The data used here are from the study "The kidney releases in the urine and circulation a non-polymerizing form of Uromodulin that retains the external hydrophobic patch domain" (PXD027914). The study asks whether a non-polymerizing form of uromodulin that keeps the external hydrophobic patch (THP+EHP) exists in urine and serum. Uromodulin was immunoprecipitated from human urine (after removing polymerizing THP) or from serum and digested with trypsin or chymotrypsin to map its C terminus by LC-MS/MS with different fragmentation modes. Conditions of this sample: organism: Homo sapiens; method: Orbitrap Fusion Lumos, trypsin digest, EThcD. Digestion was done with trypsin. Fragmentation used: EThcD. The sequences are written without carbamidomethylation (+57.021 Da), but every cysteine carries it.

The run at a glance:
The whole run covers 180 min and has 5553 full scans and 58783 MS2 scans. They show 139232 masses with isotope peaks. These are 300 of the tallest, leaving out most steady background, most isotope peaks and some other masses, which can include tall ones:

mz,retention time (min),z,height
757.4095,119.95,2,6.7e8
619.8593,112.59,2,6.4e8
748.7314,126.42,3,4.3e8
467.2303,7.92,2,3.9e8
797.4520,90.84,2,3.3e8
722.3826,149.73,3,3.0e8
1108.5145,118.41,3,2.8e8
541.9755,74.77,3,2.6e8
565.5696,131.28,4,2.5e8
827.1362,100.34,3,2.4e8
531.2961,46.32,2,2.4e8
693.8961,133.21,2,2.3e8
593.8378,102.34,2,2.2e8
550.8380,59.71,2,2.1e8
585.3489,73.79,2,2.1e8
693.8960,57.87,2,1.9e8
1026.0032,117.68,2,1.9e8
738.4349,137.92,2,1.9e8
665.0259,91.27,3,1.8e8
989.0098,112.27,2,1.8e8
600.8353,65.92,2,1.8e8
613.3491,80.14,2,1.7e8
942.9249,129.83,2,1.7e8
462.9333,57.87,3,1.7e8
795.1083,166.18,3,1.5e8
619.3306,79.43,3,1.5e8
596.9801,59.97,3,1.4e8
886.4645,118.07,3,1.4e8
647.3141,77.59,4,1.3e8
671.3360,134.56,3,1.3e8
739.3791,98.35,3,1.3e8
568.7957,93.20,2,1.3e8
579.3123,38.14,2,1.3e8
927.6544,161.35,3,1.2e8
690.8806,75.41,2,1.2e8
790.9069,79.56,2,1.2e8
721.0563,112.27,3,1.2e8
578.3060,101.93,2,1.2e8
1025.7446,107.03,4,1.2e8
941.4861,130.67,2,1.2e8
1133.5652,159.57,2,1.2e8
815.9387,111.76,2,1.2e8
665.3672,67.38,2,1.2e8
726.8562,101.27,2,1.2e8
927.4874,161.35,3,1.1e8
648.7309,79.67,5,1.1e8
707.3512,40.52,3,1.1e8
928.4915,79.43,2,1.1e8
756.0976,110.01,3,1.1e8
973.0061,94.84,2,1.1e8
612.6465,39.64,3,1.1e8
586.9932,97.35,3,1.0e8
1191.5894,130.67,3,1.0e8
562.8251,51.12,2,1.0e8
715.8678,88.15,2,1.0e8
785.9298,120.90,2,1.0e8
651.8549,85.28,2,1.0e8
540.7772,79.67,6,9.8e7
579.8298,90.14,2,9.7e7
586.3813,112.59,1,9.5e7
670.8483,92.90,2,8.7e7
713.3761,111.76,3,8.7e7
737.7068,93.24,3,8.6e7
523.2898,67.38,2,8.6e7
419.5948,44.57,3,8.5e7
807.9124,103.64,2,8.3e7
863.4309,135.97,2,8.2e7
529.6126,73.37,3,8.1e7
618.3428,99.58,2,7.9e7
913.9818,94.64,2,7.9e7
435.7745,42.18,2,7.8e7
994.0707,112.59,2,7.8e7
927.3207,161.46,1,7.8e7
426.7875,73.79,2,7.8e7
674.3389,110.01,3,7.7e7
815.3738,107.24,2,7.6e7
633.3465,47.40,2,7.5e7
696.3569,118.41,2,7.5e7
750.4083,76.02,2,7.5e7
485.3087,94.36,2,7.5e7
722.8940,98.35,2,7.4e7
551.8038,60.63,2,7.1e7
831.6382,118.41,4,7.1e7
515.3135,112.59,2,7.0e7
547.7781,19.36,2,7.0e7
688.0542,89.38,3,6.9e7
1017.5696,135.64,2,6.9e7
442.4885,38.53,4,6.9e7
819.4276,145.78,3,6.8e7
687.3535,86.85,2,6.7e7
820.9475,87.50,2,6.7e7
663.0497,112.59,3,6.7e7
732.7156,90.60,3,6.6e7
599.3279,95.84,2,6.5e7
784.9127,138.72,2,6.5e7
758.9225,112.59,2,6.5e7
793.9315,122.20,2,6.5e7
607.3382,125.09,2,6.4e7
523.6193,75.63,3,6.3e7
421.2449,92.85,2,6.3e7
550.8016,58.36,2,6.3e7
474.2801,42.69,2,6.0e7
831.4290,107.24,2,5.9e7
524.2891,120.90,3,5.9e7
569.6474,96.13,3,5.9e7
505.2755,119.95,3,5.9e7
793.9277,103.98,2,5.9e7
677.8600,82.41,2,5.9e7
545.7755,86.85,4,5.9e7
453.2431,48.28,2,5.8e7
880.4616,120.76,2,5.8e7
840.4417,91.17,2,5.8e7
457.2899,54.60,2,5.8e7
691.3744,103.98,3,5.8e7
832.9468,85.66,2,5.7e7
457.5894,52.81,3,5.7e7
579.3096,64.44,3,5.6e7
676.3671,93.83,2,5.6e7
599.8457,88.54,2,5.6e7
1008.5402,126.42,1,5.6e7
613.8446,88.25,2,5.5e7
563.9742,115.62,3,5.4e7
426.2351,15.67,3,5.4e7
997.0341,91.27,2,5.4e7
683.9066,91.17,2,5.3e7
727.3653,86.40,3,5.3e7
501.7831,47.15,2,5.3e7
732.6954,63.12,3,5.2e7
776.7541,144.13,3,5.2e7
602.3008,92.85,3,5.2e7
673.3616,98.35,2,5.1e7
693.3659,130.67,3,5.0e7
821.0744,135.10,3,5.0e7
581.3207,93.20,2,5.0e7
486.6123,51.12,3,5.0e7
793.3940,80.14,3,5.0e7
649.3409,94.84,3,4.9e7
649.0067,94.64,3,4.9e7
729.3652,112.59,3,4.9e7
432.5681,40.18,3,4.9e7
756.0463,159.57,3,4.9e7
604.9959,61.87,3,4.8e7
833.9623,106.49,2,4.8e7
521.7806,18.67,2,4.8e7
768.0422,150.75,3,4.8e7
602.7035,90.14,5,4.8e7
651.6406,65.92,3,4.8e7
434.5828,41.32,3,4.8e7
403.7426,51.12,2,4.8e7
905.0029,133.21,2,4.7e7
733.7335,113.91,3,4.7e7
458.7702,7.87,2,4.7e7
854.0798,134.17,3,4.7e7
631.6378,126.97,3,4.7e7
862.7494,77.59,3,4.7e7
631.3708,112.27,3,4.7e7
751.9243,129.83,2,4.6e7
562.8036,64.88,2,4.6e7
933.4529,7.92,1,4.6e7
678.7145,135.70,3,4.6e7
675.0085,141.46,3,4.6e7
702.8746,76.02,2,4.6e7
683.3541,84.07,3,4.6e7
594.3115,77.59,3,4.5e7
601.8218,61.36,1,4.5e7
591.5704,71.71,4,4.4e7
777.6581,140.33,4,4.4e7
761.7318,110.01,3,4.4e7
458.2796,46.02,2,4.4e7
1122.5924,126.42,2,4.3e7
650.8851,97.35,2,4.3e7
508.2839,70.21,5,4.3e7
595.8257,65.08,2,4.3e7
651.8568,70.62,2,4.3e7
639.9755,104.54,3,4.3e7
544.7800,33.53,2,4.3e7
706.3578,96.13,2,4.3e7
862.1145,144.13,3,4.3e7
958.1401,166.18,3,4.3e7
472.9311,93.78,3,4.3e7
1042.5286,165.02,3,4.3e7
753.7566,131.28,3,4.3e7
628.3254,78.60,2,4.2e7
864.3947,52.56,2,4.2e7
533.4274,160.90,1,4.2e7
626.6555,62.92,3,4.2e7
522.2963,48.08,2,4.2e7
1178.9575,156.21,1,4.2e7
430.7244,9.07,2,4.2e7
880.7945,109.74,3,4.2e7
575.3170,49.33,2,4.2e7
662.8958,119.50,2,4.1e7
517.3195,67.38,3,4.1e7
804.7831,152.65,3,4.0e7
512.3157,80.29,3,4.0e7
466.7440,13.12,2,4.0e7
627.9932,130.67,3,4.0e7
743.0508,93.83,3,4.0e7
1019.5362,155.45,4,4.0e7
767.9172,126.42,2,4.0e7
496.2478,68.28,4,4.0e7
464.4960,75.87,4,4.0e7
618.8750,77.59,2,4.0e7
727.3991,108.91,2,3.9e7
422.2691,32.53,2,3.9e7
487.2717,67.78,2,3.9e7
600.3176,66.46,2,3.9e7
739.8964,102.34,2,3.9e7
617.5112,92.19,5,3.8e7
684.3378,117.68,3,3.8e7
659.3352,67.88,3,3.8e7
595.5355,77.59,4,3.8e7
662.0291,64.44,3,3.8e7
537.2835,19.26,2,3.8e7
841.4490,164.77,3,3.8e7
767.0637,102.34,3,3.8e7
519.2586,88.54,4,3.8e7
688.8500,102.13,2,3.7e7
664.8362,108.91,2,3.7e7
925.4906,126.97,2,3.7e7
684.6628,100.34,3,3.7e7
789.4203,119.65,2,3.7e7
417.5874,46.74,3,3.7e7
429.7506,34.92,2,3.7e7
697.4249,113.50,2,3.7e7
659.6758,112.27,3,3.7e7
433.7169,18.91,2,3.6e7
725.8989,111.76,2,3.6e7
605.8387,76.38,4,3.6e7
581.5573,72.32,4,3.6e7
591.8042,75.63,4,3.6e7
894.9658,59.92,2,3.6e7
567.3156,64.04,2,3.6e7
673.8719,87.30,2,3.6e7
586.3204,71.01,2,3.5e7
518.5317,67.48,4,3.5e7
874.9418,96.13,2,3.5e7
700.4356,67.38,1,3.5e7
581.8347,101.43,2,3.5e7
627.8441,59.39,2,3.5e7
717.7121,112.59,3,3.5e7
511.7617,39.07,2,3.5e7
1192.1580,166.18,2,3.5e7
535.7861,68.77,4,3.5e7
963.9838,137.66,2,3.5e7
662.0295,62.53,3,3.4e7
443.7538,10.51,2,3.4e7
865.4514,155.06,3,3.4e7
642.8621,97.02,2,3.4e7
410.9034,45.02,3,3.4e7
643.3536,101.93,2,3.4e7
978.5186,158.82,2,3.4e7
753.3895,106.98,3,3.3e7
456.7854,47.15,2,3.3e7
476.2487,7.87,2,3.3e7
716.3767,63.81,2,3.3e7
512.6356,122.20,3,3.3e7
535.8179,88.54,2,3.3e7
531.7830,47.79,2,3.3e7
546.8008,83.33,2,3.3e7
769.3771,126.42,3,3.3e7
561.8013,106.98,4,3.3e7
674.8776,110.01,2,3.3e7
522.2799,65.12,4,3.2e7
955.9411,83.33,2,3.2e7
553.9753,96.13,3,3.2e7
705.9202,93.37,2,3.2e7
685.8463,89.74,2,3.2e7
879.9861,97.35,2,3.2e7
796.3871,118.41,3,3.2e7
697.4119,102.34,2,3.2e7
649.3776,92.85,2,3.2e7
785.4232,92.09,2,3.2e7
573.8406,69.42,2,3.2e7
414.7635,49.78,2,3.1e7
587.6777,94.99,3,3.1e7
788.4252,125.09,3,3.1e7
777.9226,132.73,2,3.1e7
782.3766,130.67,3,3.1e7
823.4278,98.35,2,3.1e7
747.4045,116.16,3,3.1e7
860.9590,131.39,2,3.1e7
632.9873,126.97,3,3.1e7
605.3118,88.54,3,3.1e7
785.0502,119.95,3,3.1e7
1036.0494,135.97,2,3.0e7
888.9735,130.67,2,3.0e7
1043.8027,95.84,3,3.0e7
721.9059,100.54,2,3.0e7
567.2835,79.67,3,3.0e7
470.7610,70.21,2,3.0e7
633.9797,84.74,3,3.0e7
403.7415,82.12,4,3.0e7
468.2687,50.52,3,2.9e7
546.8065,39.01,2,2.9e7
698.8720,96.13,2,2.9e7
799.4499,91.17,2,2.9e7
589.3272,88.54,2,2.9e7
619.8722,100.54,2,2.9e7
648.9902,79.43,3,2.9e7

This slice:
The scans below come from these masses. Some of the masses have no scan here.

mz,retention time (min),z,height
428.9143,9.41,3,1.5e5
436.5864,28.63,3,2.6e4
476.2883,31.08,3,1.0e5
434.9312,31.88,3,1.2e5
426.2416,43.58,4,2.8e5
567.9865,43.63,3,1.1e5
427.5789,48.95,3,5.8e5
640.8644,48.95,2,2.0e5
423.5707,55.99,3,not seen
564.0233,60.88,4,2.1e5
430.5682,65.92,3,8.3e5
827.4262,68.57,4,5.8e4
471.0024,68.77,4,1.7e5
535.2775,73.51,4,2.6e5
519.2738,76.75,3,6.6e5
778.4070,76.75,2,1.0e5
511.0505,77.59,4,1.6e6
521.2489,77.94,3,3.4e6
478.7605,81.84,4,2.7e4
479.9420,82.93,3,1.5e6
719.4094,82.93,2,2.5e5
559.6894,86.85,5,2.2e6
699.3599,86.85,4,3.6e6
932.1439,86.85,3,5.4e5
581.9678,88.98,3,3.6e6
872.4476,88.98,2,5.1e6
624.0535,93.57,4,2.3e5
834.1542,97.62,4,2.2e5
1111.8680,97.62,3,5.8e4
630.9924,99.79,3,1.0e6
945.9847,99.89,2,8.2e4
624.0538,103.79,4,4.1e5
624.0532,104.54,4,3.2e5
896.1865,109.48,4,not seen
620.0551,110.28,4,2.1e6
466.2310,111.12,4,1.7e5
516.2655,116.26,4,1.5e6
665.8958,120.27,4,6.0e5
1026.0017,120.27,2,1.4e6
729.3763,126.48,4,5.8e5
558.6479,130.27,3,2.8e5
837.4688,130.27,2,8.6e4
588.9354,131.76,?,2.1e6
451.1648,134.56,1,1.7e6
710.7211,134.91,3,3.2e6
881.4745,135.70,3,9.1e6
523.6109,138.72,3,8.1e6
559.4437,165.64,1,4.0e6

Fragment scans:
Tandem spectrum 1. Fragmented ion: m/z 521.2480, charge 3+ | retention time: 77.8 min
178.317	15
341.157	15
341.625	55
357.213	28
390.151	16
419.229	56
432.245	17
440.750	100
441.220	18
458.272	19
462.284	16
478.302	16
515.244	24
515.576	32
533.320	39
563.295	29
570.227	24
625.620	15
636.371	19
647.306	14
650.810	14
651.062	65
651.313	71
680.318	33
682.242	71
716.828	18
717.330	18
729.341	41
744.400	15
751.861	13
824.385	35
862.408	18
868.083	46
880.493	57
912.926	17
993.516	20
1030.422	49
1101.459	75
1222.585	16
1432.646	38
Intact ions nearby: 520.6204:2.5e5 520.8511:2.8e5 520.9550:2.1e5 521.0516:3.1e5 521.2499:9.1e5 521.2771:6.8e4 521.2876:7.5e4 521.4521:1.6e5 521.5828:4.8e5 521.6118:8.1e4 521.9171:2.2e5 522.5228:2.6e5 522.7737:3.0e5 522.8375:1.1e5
Peak identities: y4 (478.302) | y6 +SA (636.371) | y8 +PF (880.493) | y8^2+ (440.750) | z4 (462.284) | z5 +A (533.320) | z9 (993.516) | z11 +DN (1222.585) | b6 (682.242) | b6^2+ (341.625) | b7^2+ +P (390.151) | c3 +HAD (341.157) | c5 +DN (570.227) | c9 (1030.422) | c10 +A (1101.459) | c13 +LAF (1432.646) | c13^2+ (716.828) | precursor-18^3+ (515.244) | precursor-17^3+ (515.576) | FSAL internal (419.229) | c13^2+ isotope (717.330)
Ranked matches: {"HADDNEPFSALAFK": "99%"}

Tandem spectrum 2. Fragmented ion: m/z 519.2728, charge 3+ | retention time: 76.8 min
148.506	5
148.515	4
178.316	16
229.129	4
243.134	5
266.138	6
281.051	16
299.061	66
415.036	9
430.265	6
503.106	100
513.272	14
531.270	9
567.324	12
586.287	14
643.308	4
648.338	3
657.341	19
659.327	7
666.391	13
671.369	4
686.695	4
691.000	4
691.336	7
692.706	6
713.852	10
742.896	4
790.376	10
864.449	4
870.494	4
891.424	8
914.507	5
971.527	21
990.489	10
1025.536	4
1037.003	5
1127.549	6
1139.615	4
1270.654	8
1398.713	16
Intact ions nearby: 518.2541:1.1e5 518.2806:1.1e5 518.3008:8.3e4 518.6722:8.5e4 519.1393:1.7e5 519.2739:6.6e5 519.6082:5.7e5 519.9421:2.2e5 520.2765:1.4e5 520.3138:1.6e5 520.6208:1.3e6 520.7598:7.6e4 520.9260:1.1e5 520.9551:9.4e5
Peak identities: y4 (531.270) | y4^2+ (266.138) | y6 +GA (659.327) | y12^2+ (657.341) | z5 (586.287) | z6 +G (643.308) | z7 +F (790.376) | z8 +T (891.424) | z9 +V (990.489) | z10 +H (1127.549) | z13^2+ +EIG (713.852) | b2 +IE (243.134) | b10 (1025.536) | b10^2+ (513.272) | c4 (430.265) | c5 +H (567.324) | c6 +V (666.391) | c8 +TF (914.507) | c9 +G (971.527) | c11 +AP (1139.615) | c12 +M (1270.654) | c13 +Q (1398.713) | y12-18^2+ (648.338)
Ranked matches: {"IEIGHVTFGAPMQR": "99%"}

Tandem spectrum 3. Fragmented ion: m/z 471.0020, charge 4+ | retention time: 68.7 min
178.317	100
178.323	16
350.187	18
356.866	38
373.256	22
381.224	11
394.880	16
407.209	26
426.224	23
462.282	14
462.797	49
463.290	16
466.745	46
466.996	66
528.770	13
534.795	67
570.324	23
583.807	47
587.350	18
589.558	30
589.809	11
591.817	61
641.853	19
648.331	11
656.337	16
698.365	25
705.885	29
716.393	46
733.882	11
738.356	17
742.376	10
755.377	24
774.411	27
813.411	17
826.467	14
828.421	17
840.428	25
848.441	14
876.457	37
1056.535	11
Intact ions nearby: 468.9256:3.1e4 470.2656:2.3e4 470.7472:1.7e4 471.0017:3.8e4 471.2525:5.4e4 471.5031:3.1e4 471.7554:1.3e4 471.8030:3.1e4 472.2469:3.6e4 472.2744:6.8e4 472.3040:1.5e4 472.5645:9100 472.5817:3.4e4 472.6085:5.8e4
Peak identities: y9^2+ (534.795) | y9^3+ (356.866) | y10^2+ +N (591.817) | y10^3+ (394.880) | y11^2+ +E (656.337) | y15^2+ (848.441) | z7 (826.467) | z10^2+ +NPE (583.807) | z11^2+ +E (648.331) | z13^2+ +DV (755.377) | z15^2+ +LG (840.428) | b6 (570.324) | b7^2+ +E (350.187) | b8 +N (813.411) | b8^2+ (407.209) | c4 (373.256) | c6 +DV (587.350) | c7 +E (716.393) | c10 +NPE (1056.535) | c10^2+ (528.770) | c12^2+ +LI (641.853) | c14^2+ +QH (774.411) | c16^2+ +FG (876.457) | precursor-17^4+ (466.745) | precursor-17^4+ isotope (466.996)
Ranked matches: {"KGLGDVENPELIQHFGK": "99%"}

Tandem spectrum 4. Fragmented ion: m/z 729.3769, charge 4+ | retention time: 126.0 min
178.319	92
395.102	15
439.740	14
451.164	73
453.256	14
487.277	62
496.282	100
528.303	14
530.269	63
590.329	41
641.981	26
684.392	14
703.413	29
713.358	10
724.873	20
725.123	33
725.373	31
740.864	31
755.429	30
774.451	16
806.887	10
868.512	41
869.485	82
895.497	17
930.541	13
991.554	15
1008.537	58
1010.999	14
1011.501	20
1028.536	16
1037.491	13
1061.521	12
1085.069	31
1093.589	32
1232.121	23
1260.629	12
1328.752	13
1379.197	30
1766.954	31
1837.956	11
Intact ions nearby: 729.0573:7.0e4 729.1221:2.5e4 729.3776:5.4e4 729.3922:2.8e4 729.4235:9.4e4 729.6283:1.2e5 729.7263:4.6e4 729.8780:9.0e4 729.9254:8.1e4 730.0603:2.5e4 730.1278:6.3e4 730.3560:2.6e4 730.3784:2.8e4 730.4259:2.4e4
Peak identities: y11^2+ (713.358) | y16^3+ (641.981) | z12^2+ (740.864) | z17^2+ (1010.999) | z18^2+ +T (1061.521) | z21^2+ +VLE (1232.121) | z22^2+ +G (1260.629) | b9^2+ (439.740) | b10 +L (991.554) | b10^2+ (496.282) | c5 (453.256) | c9 (895.497) | c17 (1766.954) | c25^2+ (1379.197) | b10-18^2+ (487.277) | precursor-18^4+ (724.873) | precursor-17^4+ (725.123) | precursor-17^4+ isotope (725.373) | z17^2+ isotope (1011.501)
Ranked matches: {"HAIGGVLETLPAQMAFLCPNVNSYRR": "90%"}

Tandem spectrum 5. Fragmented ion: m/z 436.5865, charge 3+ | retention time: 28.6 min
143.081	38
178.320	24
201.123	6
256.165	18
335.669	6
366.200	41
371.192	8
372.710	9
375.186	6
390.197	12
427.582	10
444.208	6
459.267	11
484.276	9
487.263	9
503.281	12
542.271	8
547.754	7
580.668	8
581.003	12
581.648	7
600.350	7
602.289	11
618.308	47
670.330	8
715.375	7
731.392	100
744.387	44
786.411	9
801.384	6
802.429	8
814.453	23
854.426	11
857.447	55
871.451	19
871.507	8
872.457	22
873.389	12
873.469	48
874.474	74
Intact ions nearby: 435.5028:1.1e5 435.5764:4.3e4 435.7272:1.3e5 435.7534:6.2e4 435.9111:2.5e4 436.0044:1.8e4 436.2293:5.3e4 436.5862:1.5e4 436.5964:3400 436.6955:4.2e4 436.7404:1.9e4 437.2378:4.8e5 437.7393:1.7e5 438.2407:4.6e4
Peak identities: no ion series assigned
Ranked matches: no reliable match
Part of the spectrum fits: AAIDLGADK (2+), giving b2 (143.081) | b3 (256.165) | b4 (371.192) | y4 (390.197) | b5 (484.276) | y5 (503.281) | y6 (618.308) | y7 (731.392) | y8 (802.429)

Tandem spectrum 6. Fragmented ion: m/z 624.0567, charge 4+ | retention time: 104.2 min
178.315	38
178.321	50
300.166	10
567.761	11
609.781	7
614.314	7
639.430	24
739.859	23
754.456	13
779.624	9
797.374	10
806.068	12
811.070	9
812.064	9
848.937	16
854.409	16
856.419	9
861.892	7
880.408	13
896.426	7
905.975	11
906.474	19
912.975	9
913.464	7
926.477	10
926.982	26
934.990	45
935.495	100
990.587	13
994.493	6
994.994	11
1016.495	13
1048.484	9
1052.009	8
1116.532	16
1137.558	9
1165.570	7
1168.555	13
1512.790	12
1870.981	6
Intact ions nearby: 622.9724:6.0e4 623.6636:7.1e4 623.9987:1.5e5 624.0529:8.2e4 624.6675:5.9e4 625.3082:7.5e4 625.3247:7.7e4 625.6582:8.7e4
Peak identities: y16^3+ (614.314) | z9 (1016.495) | z15^2+ (856.419) | z17^2+ +YI (994.493) | z18^2+ +D (1052.009) | z21^2+ +GAV (1165.570) | c8 (854.409) | c13^2+ (739.859) | c14^2+ +D (797.374) | c15^2+ +E (861.892) | c21^2+ (1168.555) | z17^2+ isotope (994.994)
Ranked matches: {"M(ox)GAVDYIAKPFDHDEMLQAVAR": "90%"}

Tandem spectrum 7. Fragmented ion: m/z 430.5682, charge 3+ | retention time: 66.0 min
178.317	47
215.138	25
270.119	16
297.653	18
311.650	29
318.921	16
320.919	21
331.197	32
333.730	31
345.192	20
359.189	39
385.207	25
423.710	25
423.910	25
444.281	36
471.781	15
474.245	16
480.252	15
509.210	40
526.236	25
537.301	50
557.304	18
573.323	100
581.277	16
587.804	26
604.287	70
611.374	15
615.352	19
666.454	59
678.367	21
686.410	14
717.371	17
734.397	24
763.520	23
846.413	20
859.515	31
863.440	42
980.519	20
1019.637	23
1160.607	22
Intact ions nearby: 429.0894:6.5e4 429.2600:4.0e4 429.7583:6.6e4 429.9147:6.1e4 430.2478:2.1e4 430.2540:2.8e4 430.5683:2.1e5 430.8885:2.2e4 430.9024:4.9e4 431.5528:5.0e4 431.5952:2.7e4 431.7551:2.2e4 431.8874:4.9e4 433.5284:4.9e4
Peak identities: y3 +PSK (331.197) | y4 +L (444.281) | y5 +E (573.323) | y6 +I (686.410) | z5 (557.304) | z8 +YFI (980.519) | z10^2+ +HG (587.804) | b5 (604.287) | b6 +I (717.371) | b6^2+ (359.189) | b7 +E (846.413) | b7^2+ (423.710) | b8^2+ +L (480.252) | c4 (474.245) | c6 +FI (734.397) | c7 +E (863.440) | c10 +LPS (1160.607)
Ranked matches: {"VHGYFIELPSK": "99%"}

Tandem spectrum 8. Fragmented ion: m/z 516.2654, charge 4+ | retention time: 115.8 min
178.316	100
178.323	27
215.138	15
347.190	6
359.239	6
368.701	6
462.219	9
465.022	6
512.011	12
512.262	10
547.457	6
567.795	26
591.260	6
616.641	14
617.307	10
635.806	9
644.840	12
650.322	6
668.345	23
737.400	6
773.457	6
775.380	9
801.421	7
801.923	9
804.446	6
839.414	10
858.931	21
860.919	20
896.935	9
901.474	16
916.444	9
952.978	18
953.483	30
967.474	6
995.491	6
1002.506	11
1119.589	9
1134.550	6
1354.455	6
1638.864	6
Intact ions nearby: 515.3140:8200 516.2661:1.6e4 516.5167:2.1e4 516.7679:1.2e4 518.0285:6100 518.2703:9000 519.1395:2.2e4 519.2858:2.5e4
Peak identities: y3 +ALR (359.239) | y10^2+ (567.795) | y17^3+ (616.641) | y18^3+ +T (650.322) | z12^2+ (644.840) | z15^2+ +ELA (801.421) | z16^2+ +D (858.931) | z17^2+ +D (916.444) | b2 +LT (215.138) | c3 +LTD (347.190) | c4 +D (462.219) | c5 +E (591.260) | c7 +LA (775.380) | c12^2+ (635.806) | c16^2+ (860.919) | c18^2+ +AL (952.978) | precursor-17^4+ (512.011) | precursor-17^4+ isotope (512.262) | z15^2+ isotope (801.923) | c18^2+ isotope (953.483)
Ranked matches: {"LTDDELAAVMGHEIAHALR": "90%", "LTDDEIAAVMGHEIAHALR": "10%"}
I/L variants: identical fragment masses.

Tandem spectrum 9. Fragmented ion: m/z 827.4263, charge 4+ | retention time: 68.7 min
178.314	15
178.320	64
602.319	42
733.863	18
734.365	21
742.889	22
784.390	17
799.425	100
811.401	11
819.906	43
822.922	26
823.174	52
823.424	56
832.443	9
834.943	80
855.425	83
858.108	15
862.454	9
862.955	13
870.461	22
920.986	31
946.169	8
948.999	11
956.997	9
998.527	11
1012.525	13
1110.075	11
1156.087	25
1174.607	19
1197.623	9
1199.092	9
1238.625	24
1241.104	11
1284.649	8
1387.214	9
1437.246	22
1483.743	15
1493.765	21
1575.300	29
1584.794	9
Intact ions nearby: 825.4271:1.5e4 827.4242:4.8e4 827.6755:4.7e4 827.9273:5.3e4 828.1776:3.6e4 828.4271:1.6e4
Peak identities: y14^2+ (799.425) | y15^2+ +A (834.943) | y16^2+ +A (870.461) | y17^2+ +T (920.986) | z7 (832.443) | z13^2+ (742.889) | z16^2+ +AAP (862.454) | z19^2+ +QAT (1012.525) | z23^2+ (1199.092) | b14^2+ (733.863) | b15^2+ +T (784.390) | b16^2+ +A (819.906) | b17^2+ +A (855.425) | b25^3+ (858.108) | c9 (998.527) | c11 +QA (1197.623) | c12 +S (1284.649) | c14 +QA (1483.743) | c15 +T (1584.794) | c22^2+ (1110.075) | c24^2+ +QE (1238.625) | c27^2+ +LPS (1387.214) | c29^2+ +VN (1493.765) | c30^2+ +Y (1575.300) | b16-17^2+ (811.401) | precursor-18^4+ (822.922) | precursor-17^4+ (823.174) | b14^2+ isotope (734.365) | precursor-17^4+ isotope (823.424) | z16^2+ isotope (862.955)
Ranked matches: {"VIDNTLHTSQASQATAAPAPARQELPSVNYR": "99%"}

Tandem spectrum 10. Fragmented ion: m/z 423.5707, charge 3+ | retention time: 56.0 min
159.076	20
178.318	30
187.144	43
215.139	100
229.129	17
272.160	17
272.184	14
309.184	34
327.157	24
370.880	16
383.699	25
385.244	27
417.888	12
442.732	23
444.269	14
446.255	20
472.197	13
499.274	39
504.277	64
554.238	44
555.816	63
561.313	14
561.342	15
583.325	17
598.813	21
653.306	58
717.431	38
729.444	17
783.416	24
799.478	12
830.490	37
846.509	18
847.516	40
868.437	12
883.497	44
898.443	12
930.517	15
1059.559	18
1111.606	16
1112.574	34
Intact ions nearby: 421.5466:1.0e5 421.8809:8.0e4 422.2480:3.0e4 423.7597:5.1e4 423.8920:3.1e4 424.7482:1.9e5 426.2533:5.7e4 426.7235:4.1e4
Peak identities: y8^2+ (442.732) | y9^2+ +L (499.274) | y10^2+ +L (555.816) | y10^3+ (370.880) | z2 +LR (272.184) | z8 (868.437) | z11^2+ +ALL (583.325) | b2 +SA (159.076) | b3 +L (272.160) | b4 +L (385.244) | c9 (883.497) | c11 +DL (1111.606)
Ranked matches: {"SALLASVSHDLR": "99%"}

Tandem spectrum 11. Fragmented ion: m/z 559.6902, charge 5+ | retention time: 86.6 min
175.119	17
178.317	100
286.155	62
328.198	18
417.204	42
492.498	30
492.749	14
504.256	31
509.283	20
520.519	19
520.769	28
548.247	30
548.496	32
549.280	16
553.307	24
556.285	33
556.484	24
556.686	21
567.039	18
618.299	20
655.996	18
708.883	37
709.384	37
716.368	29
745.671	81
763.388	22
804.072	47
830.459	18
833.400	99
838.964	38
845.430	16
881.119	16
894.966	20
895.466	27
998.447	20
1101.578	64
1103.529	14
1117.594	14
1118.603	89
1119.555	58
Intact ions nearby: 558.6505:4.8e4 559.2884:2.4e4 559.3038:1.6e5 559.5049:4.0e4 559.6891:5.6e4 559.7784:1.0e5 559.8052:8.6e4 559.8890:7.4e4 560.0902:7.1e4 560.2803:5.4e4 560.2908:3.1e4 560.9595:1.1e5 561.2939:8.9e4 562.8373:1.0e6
Peak identities: y1 +R (175.119) | y6 (716.368) | z12^2+ (708.883) | z15^2+ +DTG (845.430) | z16^2+ +V (894.966) | z23^3+ (881.119) | b16^3+ (618.299) | b17^3+ +I (655.996) | c4 (509.283) | c8^2+ (504.256) | c21^3+ (804.072) | precursor-17^5+ (556.285) | precursor-17^5+ isotope (556.484) | precursor-17^5+ 2nd isotope (556.686) | z12^2+ isotope (709.384) | z16^2+ isotope (895.466)
Ranked matches: {"HKPEYTPHVDTGDYIVIINAEQVR": "90%"}

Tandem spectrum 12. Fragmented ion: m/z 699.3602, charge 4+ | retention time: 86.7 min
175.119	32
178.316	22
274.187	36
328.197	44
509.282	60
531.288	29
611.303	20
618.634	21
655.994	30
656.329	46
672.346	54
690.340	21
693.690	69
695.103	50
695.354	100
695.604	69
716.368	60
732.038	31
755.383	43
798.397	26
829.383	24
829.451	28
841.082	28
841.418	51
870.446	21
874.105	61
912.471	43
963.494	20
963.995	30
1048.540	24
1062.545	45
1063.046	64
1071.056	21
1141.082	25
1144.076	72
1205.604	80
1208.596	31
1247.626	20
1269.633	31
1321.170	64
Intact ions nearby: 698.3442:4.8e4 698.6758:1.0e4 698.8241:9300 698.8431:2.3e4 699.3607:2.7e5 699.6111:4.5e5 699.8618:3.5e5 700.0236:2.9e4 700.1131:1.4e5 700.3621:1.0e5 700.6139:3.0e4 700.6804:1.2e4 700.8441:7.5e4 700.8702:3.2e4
The same neutral mass as scan 11, at another charge and at about the same time. The peaks in common include that scan's b17^3+, c4, y1 and y6.
Peak identities: y1 +R (175.119) | y2 +V (274.187) | y4 +EQ (531.288) | y6 +NA (716.368) | y7 +I (829.451) | z17^2+ (963.494) | z19^2+ +TP (1062.545) | z20^2+ +Y (1144.076) | z21^2+ +E (1208.596) | z23^2+ +KP (1321.170) | b17^3+ (655.994) | b18^3+ +I (693.690) | b20^3+ +NA (755.383) | b21^3+ +E (798.397) | b22^3+ +Q (841.082) | b23^3+ +V (874.105) | c4 (509.282) | c5 +Y (672.346) | c7 +TP (870.446) | c10^2+ +HVD (611.303) | c12^2+ +TG (690.340) | c14^2+ +DY (829.383) | c18^2+ (1048.540) | c20^2+ +NA (1141.082) | c21^2+ +E (1205.604) | c22^2+ +Q (1269.633) | precursor-17^4+ (695.103) | b17^3+ isotope (656.329) | precursor-17^4+ isotope (695.354) | precursor-17^4+ 2nd isotope (695.604) | b22^3+ isotope (841.418) | z17^2+ isotope (963.995) | z19^2+ isotope (1063.046)
Ranked matches: {"HKPEYTPHVDTGDYIVIINAEQVR": "99%"}

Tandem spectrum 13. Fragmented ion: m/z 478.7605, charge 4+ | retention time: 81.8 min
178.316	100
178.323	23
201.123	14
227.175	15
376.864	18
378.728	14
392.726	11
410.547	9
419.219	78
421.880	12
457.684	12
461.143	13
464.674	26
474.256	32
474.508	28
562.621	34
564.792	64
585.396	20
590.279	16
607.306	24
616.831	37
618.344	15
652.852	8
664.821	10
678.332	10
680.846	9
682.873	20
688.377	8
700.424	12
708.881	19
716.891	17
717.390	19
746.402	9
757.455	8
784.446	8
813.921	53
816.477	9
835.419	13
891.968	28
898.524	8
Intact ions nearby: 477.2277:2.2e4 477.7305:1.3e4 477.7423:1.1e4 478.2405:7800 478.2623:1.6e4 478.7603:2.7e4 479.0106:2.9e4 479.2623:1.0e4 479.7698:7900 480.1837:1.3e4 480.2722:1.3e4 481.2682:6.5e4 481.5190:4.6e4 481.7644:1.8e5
Peak identities: y9^2+ (564.792) | y9^3+ (376.864) | y10^3+ +T (410.547) | y14^3+ (562.621) | z5 (678.332) | z10^2+ (607.306) | z11^2+ +D (664.821) | z14^2+ +IID (835.419) | b2 +IL (227.175) | b7 (784.446) | c5 (585.396) | c6 +D (700.424) | c8 +TP (898.524) | c12^2+ (682.873) | c14^2+ +DF (813.921) | c15^2+ +R (891.968) | precursor-18^4+ (474.256) | precursor-17^4+ (474.508) | SI internal (201.123)
Ranked matches: {"ILIIDDTPSIHEDFRK": "90%", "ILLIDDTPSIHEDFRK": "10%"}
I/L variants: identical fragment masses.

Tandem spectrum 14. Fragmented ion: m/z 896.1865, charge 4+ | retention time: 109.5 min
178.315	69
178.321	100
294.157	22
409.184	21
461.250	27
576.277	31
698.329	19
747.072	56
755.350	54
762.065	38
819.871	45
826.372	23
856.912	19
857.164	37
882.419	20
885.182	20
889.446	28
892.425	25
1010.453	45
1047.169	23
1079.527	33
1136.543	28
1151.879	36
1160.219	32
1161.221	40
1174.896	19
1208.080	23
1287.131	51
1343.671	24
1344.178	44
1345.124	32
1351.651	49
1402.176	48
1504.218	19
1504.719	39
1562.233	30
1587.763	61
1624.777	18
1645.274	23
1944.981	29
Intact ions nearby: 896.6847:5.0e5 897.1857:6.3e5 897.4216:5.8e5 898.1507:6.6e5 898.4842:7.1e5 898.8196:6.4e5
Peak identities: z2 +YK (294.157) | z3 +D (409.184) | z8 (1010.453) | z12^2+ (698.329) | z13^2+ +N (755.350) | z14^2+ +E (819.871) | z19^2+ (1079.527) | z21^2+ +QE (1208.080) | z26^2+ (1504.218) | z29^3+ +WVD (1136.543) | z30^3+ +A (1160.219) | c4 (461.250) | c5 +D (576.277) | c7 +SY (826.372) | c17 (1944.981) | c23^2+ (1287.131) | c24^2+ +E (1351.651) | c25^2+ +T (1402.176) | c28^2+ +DKQ (1587.763) | c29^2+ +D (1645.274) | z7+1 (882.419) | z26^2+ isotope (1504.719)
Ranked matches: {"SAWVDSYLQTQELVGIHENQGISETDKQDYK": "99%"}

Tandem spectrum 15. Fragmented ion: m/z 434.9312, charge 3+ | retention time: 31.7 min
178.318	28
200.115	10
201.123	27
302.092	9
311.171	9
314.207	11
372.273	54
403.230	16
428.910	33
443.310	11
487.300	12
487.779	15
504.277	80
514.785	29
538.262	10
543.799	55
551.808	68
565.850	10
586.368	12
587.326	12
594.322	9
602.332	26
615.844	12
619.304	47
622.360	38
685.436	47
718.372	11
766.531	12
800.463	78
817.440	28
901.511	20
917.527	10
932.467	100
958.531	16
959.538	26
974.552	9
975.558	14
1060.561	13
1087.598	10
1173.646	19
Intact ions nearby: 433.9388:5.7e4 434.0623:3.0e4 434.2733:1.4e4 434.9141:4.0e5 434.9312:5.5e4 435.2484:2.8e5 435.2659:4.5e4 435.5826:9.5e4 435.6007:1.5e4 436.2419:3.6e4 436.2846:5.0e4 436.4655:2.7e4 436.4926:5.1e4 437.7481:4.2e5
Peak identities: y10^2+ (565.850) | z7 (766.531) | b9 (958.531) | c5 (538.262) | c9 (975.558) | c9-1 (974.552)
Ranked matches: {"ATYQGKPVLVVK": "90%"}

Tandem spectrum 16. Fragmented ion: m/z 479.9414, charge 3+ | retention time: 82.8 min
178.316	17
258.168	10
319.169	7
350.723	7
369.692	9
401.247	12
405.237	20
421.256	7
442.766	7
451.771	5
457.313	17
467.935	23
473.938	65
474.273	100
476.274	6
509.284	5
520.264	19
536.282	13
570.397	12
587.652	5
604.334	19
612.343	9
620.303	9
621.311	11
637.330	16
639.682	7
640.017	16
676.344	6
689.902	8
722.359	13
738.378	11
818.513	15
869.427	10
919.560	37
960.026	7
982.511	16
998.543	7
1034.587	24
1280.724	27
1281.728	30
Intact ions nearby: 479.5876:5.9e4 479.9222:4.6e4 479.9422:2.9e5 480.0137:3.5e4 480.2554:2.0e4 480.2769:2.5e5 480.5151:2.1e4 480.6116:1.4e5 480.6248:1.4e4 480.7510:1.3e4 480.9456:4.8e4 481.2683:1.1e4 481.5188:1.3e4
Peak identities: y3 +FVR (421.256) | y4 +D (536.282) | y5 +T (637.330) | y5^2+ (319.169) | y6 +T (738.378) | y6^2+ (369.692) | y10^2+ (612.343) | z2 +VR (258.168) | z3 +F (405.237) | z4 +D (520.264) | z5 +T (621.311) | z6 +T (722.359) | z7 +F (869.427) | z8 +I (982.511) | z10^2+ +KP (604.334) | b6^2+ (350.723) | b7^2+ +T (401.247) | b8^2+ +T (451.771) | b9^2+ +D (509.284) | c4 (457.313) | c5 +I (570.397) | c7 +FT (818.513) | c8 +T (919.560) | c9 +D (1034.587) | c11 +FV (1280.724) | y5-17 (620.303) | b8-18^2+ (442.766) | precursor-18^3+ (473.938) | precursor-18^3+ isotope (474.273) | c11 isotope (1281.728)
Ranked matches: {"TLKPIFTTDFVR": "99%"}

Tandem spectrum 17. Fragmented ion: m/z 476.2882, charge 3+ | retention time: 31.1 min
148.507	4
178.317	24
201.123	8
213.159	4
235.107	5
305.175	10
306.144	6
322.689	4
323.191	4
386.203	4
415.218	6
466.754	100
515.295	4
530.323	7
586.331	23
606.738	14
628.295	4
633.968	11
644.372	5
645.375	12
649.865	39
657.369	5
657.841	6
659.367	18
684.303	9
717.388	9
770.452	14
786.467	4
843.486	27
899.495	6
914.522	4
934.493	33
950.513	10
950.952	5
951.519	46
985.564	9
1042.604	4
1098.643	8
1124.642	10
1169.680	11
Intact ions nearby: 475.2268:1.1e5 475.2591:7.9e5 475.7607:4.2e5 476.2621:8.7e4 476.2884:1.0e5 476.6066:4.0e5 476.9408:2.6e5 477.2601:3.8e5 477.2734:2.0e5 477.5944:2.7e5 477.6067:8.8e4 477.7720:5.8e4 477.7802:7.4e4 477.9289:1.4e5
Peak identities: z7 (786.467) | b12 (1124.642) | c10 (985.564) | c11 +G (1042.604) | b10-17 (951.519)
Ranked matches: {"RAAALAAEITGVRK": "90%"}

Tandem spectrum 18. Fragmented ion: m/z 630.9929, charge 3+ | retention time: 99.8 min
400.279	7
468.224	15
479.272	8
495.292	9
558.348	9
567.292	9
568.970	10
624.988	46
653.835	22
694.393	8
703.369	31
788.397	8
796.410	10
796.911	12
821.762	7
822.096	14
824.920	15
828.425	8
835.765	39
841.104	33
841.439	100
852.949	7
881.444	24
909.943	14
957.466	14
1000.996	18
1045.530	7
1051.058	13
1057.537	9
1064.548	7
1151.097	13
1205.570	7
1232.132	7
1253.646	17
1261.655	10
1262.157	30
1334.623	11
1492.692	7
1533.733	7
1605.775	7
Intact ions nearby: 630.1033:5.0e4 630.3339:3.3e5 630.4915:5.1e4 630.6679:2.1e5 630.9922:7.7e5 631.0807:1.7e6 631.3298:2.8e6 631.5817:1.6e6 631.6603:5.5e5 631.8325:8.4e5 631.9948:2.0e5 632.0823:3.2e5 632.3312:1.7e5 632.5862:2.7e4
Peak identities: y11^2+ (653.835) | y12^2+ +V (703.369) | y13^2+ +W (796.410) | y14^2+ +G (824.920) | z3 +LRK (400.279) | z5 +TG (558.348) | z9 (1064.548) | z13^2+ (788.397) | c7 (828.425) | c8 +E (957.466) | c11 +TFE (1334.623) | c13 +TG (1492.692) | c14 +L (1605.775) | c15^2+ +R (881.444) | b4-18 (468.224) | b5-18 (567.292) | precursor-18^3+ (624.988) | y13^2+ isotope (796.911)
Ranked matches: {"ELGWVPEETFETGLRK": "98%"}

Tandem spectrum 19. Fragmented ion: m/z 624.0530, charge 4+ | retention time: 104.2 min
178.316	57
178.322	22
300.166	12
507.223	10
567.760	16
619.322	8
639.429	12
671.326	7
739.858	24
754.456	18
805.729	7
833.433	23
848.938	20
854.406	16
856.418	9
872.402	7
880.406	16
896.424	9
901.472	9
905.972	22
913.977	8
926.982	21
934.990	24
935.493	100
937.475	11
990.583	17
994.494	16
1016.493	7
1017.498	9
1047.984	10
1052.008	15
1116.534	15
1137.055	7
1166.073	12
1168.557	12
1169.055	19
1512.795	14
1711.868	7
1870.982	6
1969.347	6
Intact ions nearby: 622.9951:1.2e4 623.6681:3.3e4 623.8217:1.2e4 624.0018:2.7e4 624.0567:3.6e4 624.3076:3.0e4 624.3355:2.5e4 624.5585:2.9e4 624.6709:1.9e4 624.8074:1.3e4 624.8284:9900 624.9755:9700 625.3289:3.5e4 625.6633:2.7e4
The same precursor as scan 6 and at about the same time. Shared peaks include that scan's c8, c13^2+, c21^2+, z9, z15^2+, z17^2+ and z18^2+.
Peak identities: z8 (901.472) | z9 +D (1016.493) | z15^2+ (856.418) | z17^2+ +YI (994.494) | z18^2+ +D (1052.008) | z20^2+ +AV (1137.055) | c5 (507.223) | c8 +YIA (854.406) | c12^2+ (671.326) | c13^2+ +H (739.858) | c18^2+ (1047.984) | c21^2+ +AVA (1168.557) | z9+1 (1017.498) | c21^2+ isotope (1169.055)
Ranked matches: {"M(ox)GAVDYIAKPFDHDEMLQAVAR": "90%"}

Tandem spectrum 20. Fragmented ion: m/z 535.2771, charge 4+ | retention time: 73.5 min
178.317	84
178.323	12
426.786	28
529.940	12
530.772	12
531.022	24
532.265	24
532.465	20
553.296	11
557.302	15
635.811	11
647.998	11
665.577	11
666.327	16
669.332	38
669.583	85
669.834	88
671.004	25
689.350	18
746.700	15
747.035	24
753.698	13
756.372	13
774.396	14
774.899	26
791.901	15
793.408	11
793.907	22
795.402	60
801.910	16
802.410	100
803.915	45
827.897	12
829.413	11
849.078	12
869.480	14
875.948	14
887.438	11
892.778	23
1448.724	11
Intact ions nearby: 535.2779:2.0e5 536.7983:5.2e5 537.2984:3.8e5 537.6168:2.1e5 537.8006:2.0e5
Peak identities: z11^2+ (635.811) | z13^2+ +QL (756.372) | z14^2+ +A (791.901) | c5 (557.302) | c8 +AQL (869.480) | c16^2+ (875.948) | precursor-18^4+ (530.772) | precursor-17^4+ (531.022)
Ranked matches: {"QAKPDAQLTVIEGMNHVMR": "60%"}

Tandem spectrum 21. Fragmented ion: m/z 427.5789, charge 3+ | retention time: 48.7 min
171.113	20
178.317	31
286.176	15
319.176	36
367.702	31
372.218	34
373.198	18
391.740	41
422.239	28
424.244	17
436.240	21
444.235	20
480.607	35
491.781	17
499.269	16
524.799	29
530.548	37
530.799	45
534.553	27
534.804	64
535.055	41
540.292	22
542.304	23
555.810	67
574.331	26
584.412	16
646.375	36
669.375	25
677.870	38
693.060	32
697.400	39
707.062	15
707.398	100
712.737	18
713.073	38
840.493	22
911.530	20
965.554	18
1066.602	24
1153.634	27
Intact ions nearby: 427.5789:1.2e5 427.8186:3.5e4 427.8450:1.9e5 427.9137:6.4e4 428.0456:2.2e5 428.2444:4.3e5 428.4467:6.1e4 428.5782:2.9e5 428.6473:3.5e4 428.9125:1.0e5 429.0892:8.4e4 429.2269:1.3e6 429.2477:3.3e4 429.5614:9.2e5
Peak identities: y9^2+ (499.269) | y10^2+ +I (555.810) | b2 +AV (171.113) | c6 (584.412)
Ranked matches: {"AVILLGSVHEDK": "90%"}

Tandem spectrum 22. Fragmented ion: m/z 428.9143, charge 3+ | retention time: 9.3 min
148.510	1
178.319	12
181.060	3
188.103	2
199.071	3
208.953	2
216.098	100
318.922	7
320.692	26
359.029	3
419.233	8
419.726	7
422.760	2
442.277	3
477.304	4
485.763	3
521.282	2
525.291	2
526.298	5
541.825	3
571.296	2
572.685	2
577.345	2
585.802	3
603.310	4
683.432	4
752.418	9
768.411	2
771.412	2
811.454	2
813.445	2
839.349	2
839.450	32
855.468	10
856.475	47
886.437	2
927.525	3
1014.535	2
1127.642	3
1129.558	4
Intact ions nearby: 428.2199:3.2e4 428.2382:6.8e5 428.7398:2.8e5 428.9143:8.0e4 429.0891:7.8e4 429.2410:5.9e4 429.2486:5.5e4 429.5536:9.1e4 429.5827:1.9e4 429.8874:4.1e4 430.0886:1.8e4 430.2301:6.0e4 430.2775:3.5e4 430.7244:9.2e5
Peak identities: z6 (683.432) | z9^2+ +AAK (477.304) | z10^2+ +E (541.825) | z11^2+ +A (577.345) | c6 (603.310) | c9 +KPV (927.525) | c11 +SI (1127.642)
Ranked matches: {"DAEAAKKPVSIR": "70%"}

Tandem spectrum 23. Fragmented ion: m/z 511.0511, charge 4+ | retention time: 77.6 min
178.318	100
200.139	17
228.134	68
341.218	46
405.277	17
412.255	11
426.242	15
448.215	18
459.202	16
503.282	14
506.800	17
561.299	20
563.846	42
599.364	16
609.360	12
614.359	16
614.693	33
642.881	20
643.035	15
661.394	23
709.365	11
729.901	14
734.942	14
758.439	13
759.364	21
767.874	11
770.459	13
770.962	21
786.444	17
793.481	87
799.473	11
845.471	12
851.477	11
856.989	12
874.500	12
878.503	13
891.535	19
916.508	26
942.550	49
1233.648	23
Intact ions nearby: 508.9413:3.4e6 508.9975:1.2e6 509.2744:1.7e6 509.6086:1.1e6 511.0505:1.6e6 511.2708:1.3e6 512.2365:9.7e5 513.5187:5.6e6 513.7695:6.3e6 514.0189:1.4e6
Peak identities: y18^3+ (614.359) | z7^2+ (405.277) | z10^2+ +YPG (563.846) | z11^2+ +A (599.364) | z12^2+ +S (642.881) | z14^2+ +AL (734.942) | z15^2+ +A (770.459) | c5 (503.282) | c8 +AAL (758.439) | c9 +S (845.471) | c10 +A (916.508) | c13 +YPG (1233.648) | c15^2+ +KP (729.901) | c16^2+ +L (786.444) | c18^2+ +AL (878.503) | c19^2+ +K (942.550) | y3-17^2+ (200.139) | y18^3+ isotope (614.693) | z15^2+ isotope (770.962)
Ranked matches: {"VTLDGAALSAYPGKPLALKR": "99%"}

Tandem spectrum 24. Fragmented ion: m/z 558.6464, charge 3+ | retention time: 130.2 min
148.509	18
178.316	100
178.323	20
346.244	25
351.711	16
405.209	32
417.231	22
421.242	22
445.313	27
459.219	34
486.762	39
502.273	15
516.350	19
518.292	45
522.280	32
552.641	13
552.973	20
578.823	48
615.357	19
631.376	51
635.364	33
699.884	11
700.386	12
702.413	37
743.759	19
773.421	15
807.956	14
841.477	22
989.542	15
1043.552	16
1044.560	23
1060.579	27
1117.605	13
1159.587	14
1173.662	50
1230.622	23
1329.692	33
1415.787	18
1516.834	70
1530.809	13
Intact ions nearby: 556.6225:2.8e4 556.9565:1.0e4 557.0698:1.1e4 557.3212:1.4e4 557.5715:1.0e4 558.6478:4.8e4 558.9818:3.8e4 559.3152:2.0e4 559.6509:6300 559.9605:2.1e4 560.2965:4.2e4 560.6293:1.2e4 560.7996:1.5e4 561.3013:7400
Peak identities: y3 +ETR (405.209) | y4 +L (518.292) | y5 +I (631.376) | y6 +A (702.413) | y6^2+ (351.711) | y7^2+ +M (417.231) | y9 +NI (1060.579) | y14^2+ (773.421) | z4 (502.273) | z5 +I (615.357) | z9 (1044.560) | z10 +D (1159.587) | z11 +A (1230.622) | z12 +V (1329.692) | b8 (841.477) | b8^2+ (421.242) | b9^2+ +M (486.762) | b10 +A (1043.552) | b10^2+ (522.280) | b11^2+ +I (578.823) | b12^2+ +L (635.364) | b13^2+ +E (699.884) | c3 +KLS (346.244) | c4 +V (445.313) | c5 +A (516.350) | c9 (989.542) | c11 +AI (1173.662) | c13 +LE (1415.787) | c14 +T (1516.834) | z14+1 (1530.809) | precursor-18^3+ (552.641) | precursor-17^3+ (552.973) | b13^2+ isotope (700.386)
Ranked matches: {"KLSVADNIMAILETR": "99%"}

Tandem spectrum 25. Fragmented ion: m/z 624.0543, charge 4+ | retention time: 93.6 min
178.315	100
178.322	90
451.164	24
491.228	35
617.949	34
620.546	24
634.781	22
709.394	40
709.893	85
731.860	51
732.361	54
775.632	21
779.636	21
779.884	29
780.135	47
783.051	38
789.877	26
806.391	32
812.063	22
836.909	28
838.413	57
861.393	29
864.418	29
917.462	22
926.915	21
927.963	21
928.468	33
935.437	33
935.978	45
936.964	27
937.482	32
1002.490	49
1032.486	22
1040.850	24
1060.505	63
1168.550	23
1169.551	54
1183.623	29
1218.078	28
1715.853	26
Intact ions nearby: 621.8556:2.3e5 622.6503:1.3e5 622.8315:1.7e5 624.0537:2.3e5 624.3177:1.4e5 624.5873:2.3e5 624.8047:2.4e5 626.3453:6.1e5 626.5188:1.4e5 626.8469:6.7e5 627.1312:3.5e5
Peak identities: y14^2+ (836.909) | z8 (917.462) | z9 +D (1032.486) | z10 +H (1169.551) | z15^2+ (864.418) | z17^2+ +YI (1002.490) | c5 (491.228) | c8 +YIA (838.413) | c13^2+ (731.860) | c21^2+ (1168.550) | c13^2+ isotope (732.361)
Ranked matches: {"MGAVDYIAKPFDHDEM(ox)LQAVAR": "90%"}

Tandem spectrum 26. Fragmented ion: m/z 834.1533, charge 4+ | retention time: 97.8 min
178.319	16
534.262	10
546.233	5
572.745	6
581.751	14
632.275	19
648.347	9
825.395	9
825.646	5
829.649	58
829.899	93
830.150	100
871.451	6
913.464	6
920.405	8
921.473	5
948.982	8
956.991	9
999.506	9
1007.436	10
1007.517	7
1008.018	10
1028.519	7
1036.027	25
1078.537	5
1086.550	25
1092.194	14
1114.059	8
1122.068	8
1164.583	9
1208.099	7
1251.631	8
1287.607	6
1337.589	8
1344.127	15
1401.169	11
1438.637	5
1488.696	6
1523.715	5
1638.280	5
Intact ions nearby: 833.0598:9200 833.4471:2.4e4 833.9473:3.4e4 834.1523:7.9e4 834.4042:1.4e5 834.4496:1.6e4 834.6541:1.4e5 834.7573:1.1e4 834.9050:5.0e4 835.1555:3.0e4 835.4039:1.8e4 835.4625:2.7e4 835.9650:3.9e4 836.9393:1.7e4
Peak identities: y16^2+ (921.473) | y17^2+ +A (956.991) | y18^2+ +T (1007.517) | y19^2+ +G (1036.027) | y20^2+ +T (1086.550) | y21^2+ +A (1122.068) | z5 (648.347) | z16^2+ (913.464) | z17^2+ +A (948.982) | z18^2+ +T (999.506) | z20^2+ +TG (1078.537) | z21^2+ +A (1114.059) | z22^2+ +T (1164.583) | z23^2+ +S (1208.099) | z27^2+ (1401.169) | z30^2+ +ASS (1523.715) | b11^2+ (546.233) | b12^2+ +A (581.751) | c5 (534.262) | c9 (920.405) | c10 +S (1007.436) | c14 (1337.589) | c15 +T (1438.637) | c27^2+ (1344.127) | b12-18^2+ (572.745) | precursor-18^4+ (829.649) | precursor-17^4+ (829.899) | precursor-17^4+ isotope (830.150) | y18^2+ isotope (1008.018)
Ranked matches: {"RDASSDPSSSTATGTATYLGAALWTSNEPYKK": "90%"}

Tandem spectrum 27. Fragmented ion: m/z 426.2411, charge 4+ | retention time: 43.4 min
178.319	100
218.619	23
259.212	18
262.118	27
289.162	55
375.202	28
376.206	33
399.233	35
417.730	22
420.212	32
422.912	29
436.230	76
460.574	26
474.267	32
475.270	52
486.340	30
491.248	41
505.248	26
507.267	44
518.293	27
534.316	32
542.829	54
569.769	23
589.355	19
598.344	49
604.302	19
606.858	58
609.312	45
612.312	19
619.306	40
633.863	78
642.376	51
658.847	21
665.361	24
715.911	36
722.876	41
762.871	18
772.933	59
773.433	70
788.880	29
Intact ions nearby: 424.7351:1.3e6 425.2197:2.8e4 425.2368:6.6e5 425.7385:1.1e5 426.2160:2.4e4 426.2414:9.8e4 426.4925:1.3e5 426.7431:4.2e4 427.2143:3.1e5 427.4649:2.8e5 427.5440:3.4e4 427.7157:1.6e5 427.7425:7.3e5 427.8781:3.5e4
Peak identities: y3 +GGR (289.162) | y4 +F (436.230) | y4^2+ (218.619) | y5 +A (507.267) | z4 (420.212) | z5 +A (491.248) | z6 +Q (619.306) | z11^2+ (609.312) | z12^2+ +V (658.847) | z13^2+ +Q (722.876) | b9^2+ (534.316) | b10^2+ +Q (598.344) | b10^3+ (399.233) | b11^2+ +A (633.863) | b11^3+ (422.912) | c2 +IK (259.212) | c4 +QV (486.340) | c9^2+ (542.829) | c10^2+ +Q (606.858) | c11^2+ +A (642.376) | c12^2+ +F (715.911) | c14^2+ +GG (772.933) | FGG internal (262.118) | c14^2+ isotope (773.433)
Ranked matches: {"IKQVKPFPEQAFGGR": "99%"}

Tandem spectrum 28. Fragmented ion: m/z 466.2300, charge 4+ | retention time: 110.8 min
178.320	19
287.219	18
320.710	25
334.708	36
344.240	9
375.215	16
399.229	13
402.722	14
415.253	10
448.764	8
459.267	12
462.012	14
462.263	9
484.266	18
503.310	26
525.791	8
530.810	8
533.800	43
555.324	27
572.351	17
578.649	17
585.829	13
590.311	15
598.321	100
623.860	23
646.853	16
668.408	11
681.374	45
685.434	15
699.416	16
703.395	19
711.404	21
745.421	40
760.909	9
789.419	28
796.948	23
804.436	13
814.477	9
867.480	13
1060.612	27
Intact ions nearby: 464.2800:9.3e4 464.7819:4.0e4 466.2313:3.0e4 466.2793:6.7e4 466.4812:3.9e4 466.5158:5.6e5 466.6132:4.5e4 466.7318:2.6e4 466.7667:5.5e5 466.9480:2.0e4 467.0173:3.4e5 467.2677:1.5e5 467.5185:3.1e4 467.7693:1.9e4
Peak identities: no ion series assigned
Ranked matches: no peptide assigned

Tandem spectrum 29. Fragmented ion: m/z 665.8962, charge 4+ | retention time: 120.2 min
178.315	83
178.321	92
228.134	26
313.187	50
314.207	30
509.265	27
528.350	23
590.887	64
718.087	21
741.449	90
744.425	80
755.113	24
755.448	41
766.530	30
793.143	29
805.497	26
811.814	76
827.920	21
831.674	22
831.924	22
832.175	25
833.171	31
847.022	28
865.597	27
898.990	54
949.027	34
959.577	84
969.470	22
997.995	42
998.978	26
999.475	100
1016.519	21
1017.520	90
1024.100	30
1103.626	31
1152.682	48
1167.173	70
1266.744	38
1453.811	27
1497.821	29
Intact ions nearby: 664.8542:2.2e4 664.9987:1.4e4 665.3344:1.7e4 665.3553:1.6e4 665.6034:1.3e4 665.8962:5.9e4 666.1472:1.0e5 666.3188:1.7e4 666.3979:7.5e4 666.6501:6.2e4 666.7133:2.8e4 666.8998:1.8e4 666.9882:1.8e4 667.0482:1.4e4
Peak identities: y11^2+ (590.887) | y14^2+ +TAE (741.449) | y15^2+ +K (805.497) | y21^3+ (755.113) | y23^3+ +GL (811.814) | z7 (766.530) | z8 +V (865.597) | z16^2+ (847.022) | z18^2+ +QP (959.577) | z19^2+ +E (1024.100) | b2 +NL (228.134) | c5 (528.350) | c7 +SE (744.425) | c14 (1497.821) | c17^2+ +GLE (898.990) | c22^2+ (1167.173) | LLS internal (314.207) | y21^3+ isotope (755.448)
Ranked matches: {"NLGLLSEQPVKTAEGLEVVPLKVVK": "99%"}

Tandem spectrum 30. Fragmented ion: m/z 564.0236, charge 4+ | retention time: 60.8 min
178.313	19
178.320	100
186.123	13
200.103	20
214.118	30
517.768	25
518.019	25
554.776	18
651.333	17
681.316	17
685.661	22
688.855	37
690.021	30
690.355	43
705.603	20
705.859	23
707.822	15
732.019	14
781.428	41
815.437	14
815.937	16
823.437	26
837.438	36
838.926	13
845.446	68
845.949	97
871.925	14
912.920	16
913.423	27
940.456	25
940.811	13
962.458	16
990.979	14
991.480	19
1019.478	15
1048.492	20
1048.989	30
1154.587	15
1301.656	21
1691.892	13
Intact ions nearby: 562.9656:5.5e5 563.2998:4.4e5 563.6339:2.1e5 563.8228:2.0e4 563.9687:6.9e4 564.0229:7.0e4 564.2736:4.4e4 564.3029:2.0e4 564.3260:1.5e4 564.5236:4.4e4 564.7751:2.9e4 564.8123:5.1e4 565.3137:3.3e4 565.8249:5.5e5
Peak identities: z15^2+ (912.920) | z16^2+ +V (962.458) | z17^2+ +N (1019.478) | b2 +AQ (200.103) | c7 (781.428) | c10 +EPF (1154.587) | c11 +F (1301.656) | c11^2+ (651.333) | c15^2+ (871.925) | c16^2+ +H (940.456) | c17^2+ +T (990.979) | c18^2+ +D (1048.492) | z15^2+ isotope (913.423) | c17^2+ isotope (991.480) | c18^2+ isotope (1048.989)
Ranked matches: {"AQNVIHTEPFFDPQTHTDR": "99%"}

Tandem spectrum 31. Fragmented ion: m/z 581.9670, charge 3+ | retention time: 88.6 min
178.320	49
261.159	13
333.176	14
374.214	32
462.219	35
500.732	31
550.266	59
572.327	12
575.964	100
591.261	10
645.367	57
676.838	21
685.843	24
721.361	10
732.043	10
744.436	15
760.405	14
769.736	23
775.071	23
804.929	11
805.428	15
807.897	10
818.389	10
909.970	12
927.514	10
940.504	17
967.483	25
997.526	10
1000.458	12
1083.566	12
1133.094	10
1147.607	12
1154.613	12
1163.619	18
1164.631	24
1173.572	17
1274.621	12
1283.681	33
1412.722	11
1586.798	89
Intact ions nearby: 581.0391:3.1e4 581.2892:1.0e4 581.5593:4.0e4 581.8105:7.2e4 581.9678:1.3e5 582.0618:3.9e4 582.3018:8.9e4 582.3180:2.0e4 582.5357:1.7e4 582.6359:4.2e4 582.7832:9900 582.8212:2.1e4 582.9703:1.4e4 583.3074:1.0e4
Peak identities: y3 +AQR (374.214) | y6 +GTI (645.367) | y7 +V (744.436) | z5 (572.327) | z9 (927.514) | z12 +ELN (1283.681) | z13 +E (1412.722) | z15^2+ +SD (807.897) | b9 (1000.458) | c3 +ISD (333.176) | c4 +E (462.219) | c5 +E (591.261) | c7 +LN (818.389) | c11 (1173.572) | c12 +T (1274.621) | c15 +IAQ (1586.798) | precursor-18^3+ (575.964)
Ranked matches: {"ISDEELNQAVGTIAQR": "99%"}

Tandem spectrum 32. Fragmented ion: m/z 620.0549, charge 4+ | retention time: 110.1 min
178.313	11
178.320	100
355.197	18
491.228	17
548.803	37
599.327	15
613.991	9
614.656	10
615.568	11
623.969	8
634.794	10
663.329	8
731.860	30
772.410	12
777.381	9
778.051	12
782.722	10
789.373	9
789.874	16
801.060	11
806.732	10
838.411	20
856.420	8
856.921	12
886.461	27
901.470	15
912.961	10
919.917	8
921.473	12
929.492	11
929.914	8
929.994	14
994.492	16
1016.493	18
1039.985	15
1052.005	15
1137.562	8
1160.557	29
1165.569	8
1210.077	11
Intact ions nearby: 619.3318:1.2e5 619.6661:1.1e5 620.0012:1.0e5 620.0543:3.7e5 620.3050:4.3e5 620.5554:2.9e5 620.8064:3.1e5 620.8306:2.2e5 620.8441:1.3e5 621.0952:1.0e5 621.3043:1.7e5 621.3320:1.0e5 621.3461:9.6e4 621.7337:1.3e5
Against scan 19, the neutral mass is about 15.99 Da lighter. Shared peaks include scan 19's z8, z9, z15^2+, z17^2+ and z18^2+. Shifted by that mass, divided by the ion's charge: that scan's c5 to 491.228, c8 to 838.411, c12^2+ to 663.329, c13^2+ to 731.860, c18^2+ to 1039.985.
Peak identities: y21^3+ (782.722) | z8 (901.470) | z9 +D (1016.493) | z11^2+ +DH (634.794) | z15^2+ (856.420) | z16^2+ +I (912.961) | z17^2+ +Y (994.492) | z18^2+ +D (1052.005) | z21^2+ +GAV (1165.569) | z21^3+ (777.381) | c5 (491.228) | c8 +YIA (838.411) | c12^2+ (663.329) | c13^2+ +H (731.860) | c14^2+ +D (789.373) | c18^2+ (1039.985) | c21^2+ +AVA (1160.557) | z15^2+ isotope (856.921)
Ranked matches: {"MGAVDYIAKPFDHDEMLQAVAR": "99%"}

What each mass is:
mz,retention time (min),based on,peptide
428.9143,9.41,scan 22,DAEAAKKPVSIR (uncertain)
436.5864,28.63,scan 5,unknown
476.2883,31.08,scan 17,RAAALAAEITGVRK
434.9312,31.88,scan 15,ATYQGKPVLVVK
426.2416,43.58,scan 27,IKQVKPFPEQAFGGR
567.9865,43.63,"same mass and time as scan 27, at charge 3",IKQVKPFPEQAFGGR
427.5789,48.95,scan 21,AVILLGSVHEDK
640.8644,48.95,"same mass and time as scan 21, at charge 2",AVILLGSVHEDK
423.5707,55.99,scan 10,SALLASVSHDLR
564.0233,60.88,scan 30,AQNVIHTEPFFDPQTHTDR
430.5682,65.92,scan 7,VHGYFIELPSK
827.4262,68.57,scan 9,VIDNTLHTSQASQATAAPAPARQELPSVNYR
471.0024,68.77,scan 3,KGLGDVENPELIQHFGK
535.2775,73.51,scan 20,QAKPDAQLTVIEGMNHVMR (uncertain)
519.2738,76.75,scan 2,IEIGHVTFGAPMQR
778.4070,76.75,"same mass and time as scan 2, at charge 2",IEIGHVTFGAPMQR
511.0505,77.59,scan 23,VTLDGAALSAYPGKPLALKR
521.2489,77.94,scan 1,HADDNEPFSALAFK
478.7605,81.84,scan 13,ILIIDDTPSIHEDFRK
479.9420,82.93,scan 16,TLKPIFTTDFVR
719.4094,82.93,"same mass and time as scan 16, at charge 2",TLKPIFTTDFVR
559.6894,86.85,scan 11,HKPEYTPHVDTGDYIVIINAEQVR
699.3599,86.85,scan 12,HKPEYTPHVDTGDYIVIINAEQVR
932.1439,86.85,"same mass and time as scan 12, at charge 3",HKPEYTPHVDTGDYIVIINAEQVR
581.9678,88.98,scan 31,ISDEELNQAVGTIAQR
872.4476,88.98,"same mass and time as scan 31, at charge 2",ISDEELNQAVGTIAQR
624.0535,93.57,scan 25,MGAVDYIAKPFDHDEM(ox)LQAVAR
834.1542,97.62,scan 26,RDASSDPSSSTATGTATYLGAALWTSNEPYKK
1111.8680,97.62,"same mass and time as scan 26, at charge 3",RDASSDPSSSTATGTATYLGAALWTSNEPYKK
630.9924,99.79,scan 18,ELGWVPEETFETGLRK
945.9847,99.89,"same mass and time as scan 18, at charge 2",ELGWVPEETFETGLRK
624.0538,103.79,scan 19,M(ox)GAVDYIAKPFDHDEMLQAVAR
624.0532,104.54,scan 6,M(ox)GAVDYIAKPFDHDEMLQAVAR
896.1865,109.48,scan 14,SAWVDSYLQTQELVGIHENQGISETDKQDYK
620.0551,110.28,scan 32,MGAVDYIAKPFDHDEMLQAVAR
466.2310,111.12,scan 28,unknown
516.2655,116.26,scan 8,LTDDELAAVMGHEIAHALR
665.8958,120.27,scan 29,NLGLLSEQPVKTAEGLEVVPLKVVK
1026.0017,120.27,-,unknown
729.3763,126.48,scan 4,HAIGGVLETLPAQMAFLCPNVNSYRR
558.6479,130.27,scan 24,KLSVADNIMAILETR
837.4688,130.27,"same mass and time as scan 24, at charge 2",KLSVADNIMAILETR
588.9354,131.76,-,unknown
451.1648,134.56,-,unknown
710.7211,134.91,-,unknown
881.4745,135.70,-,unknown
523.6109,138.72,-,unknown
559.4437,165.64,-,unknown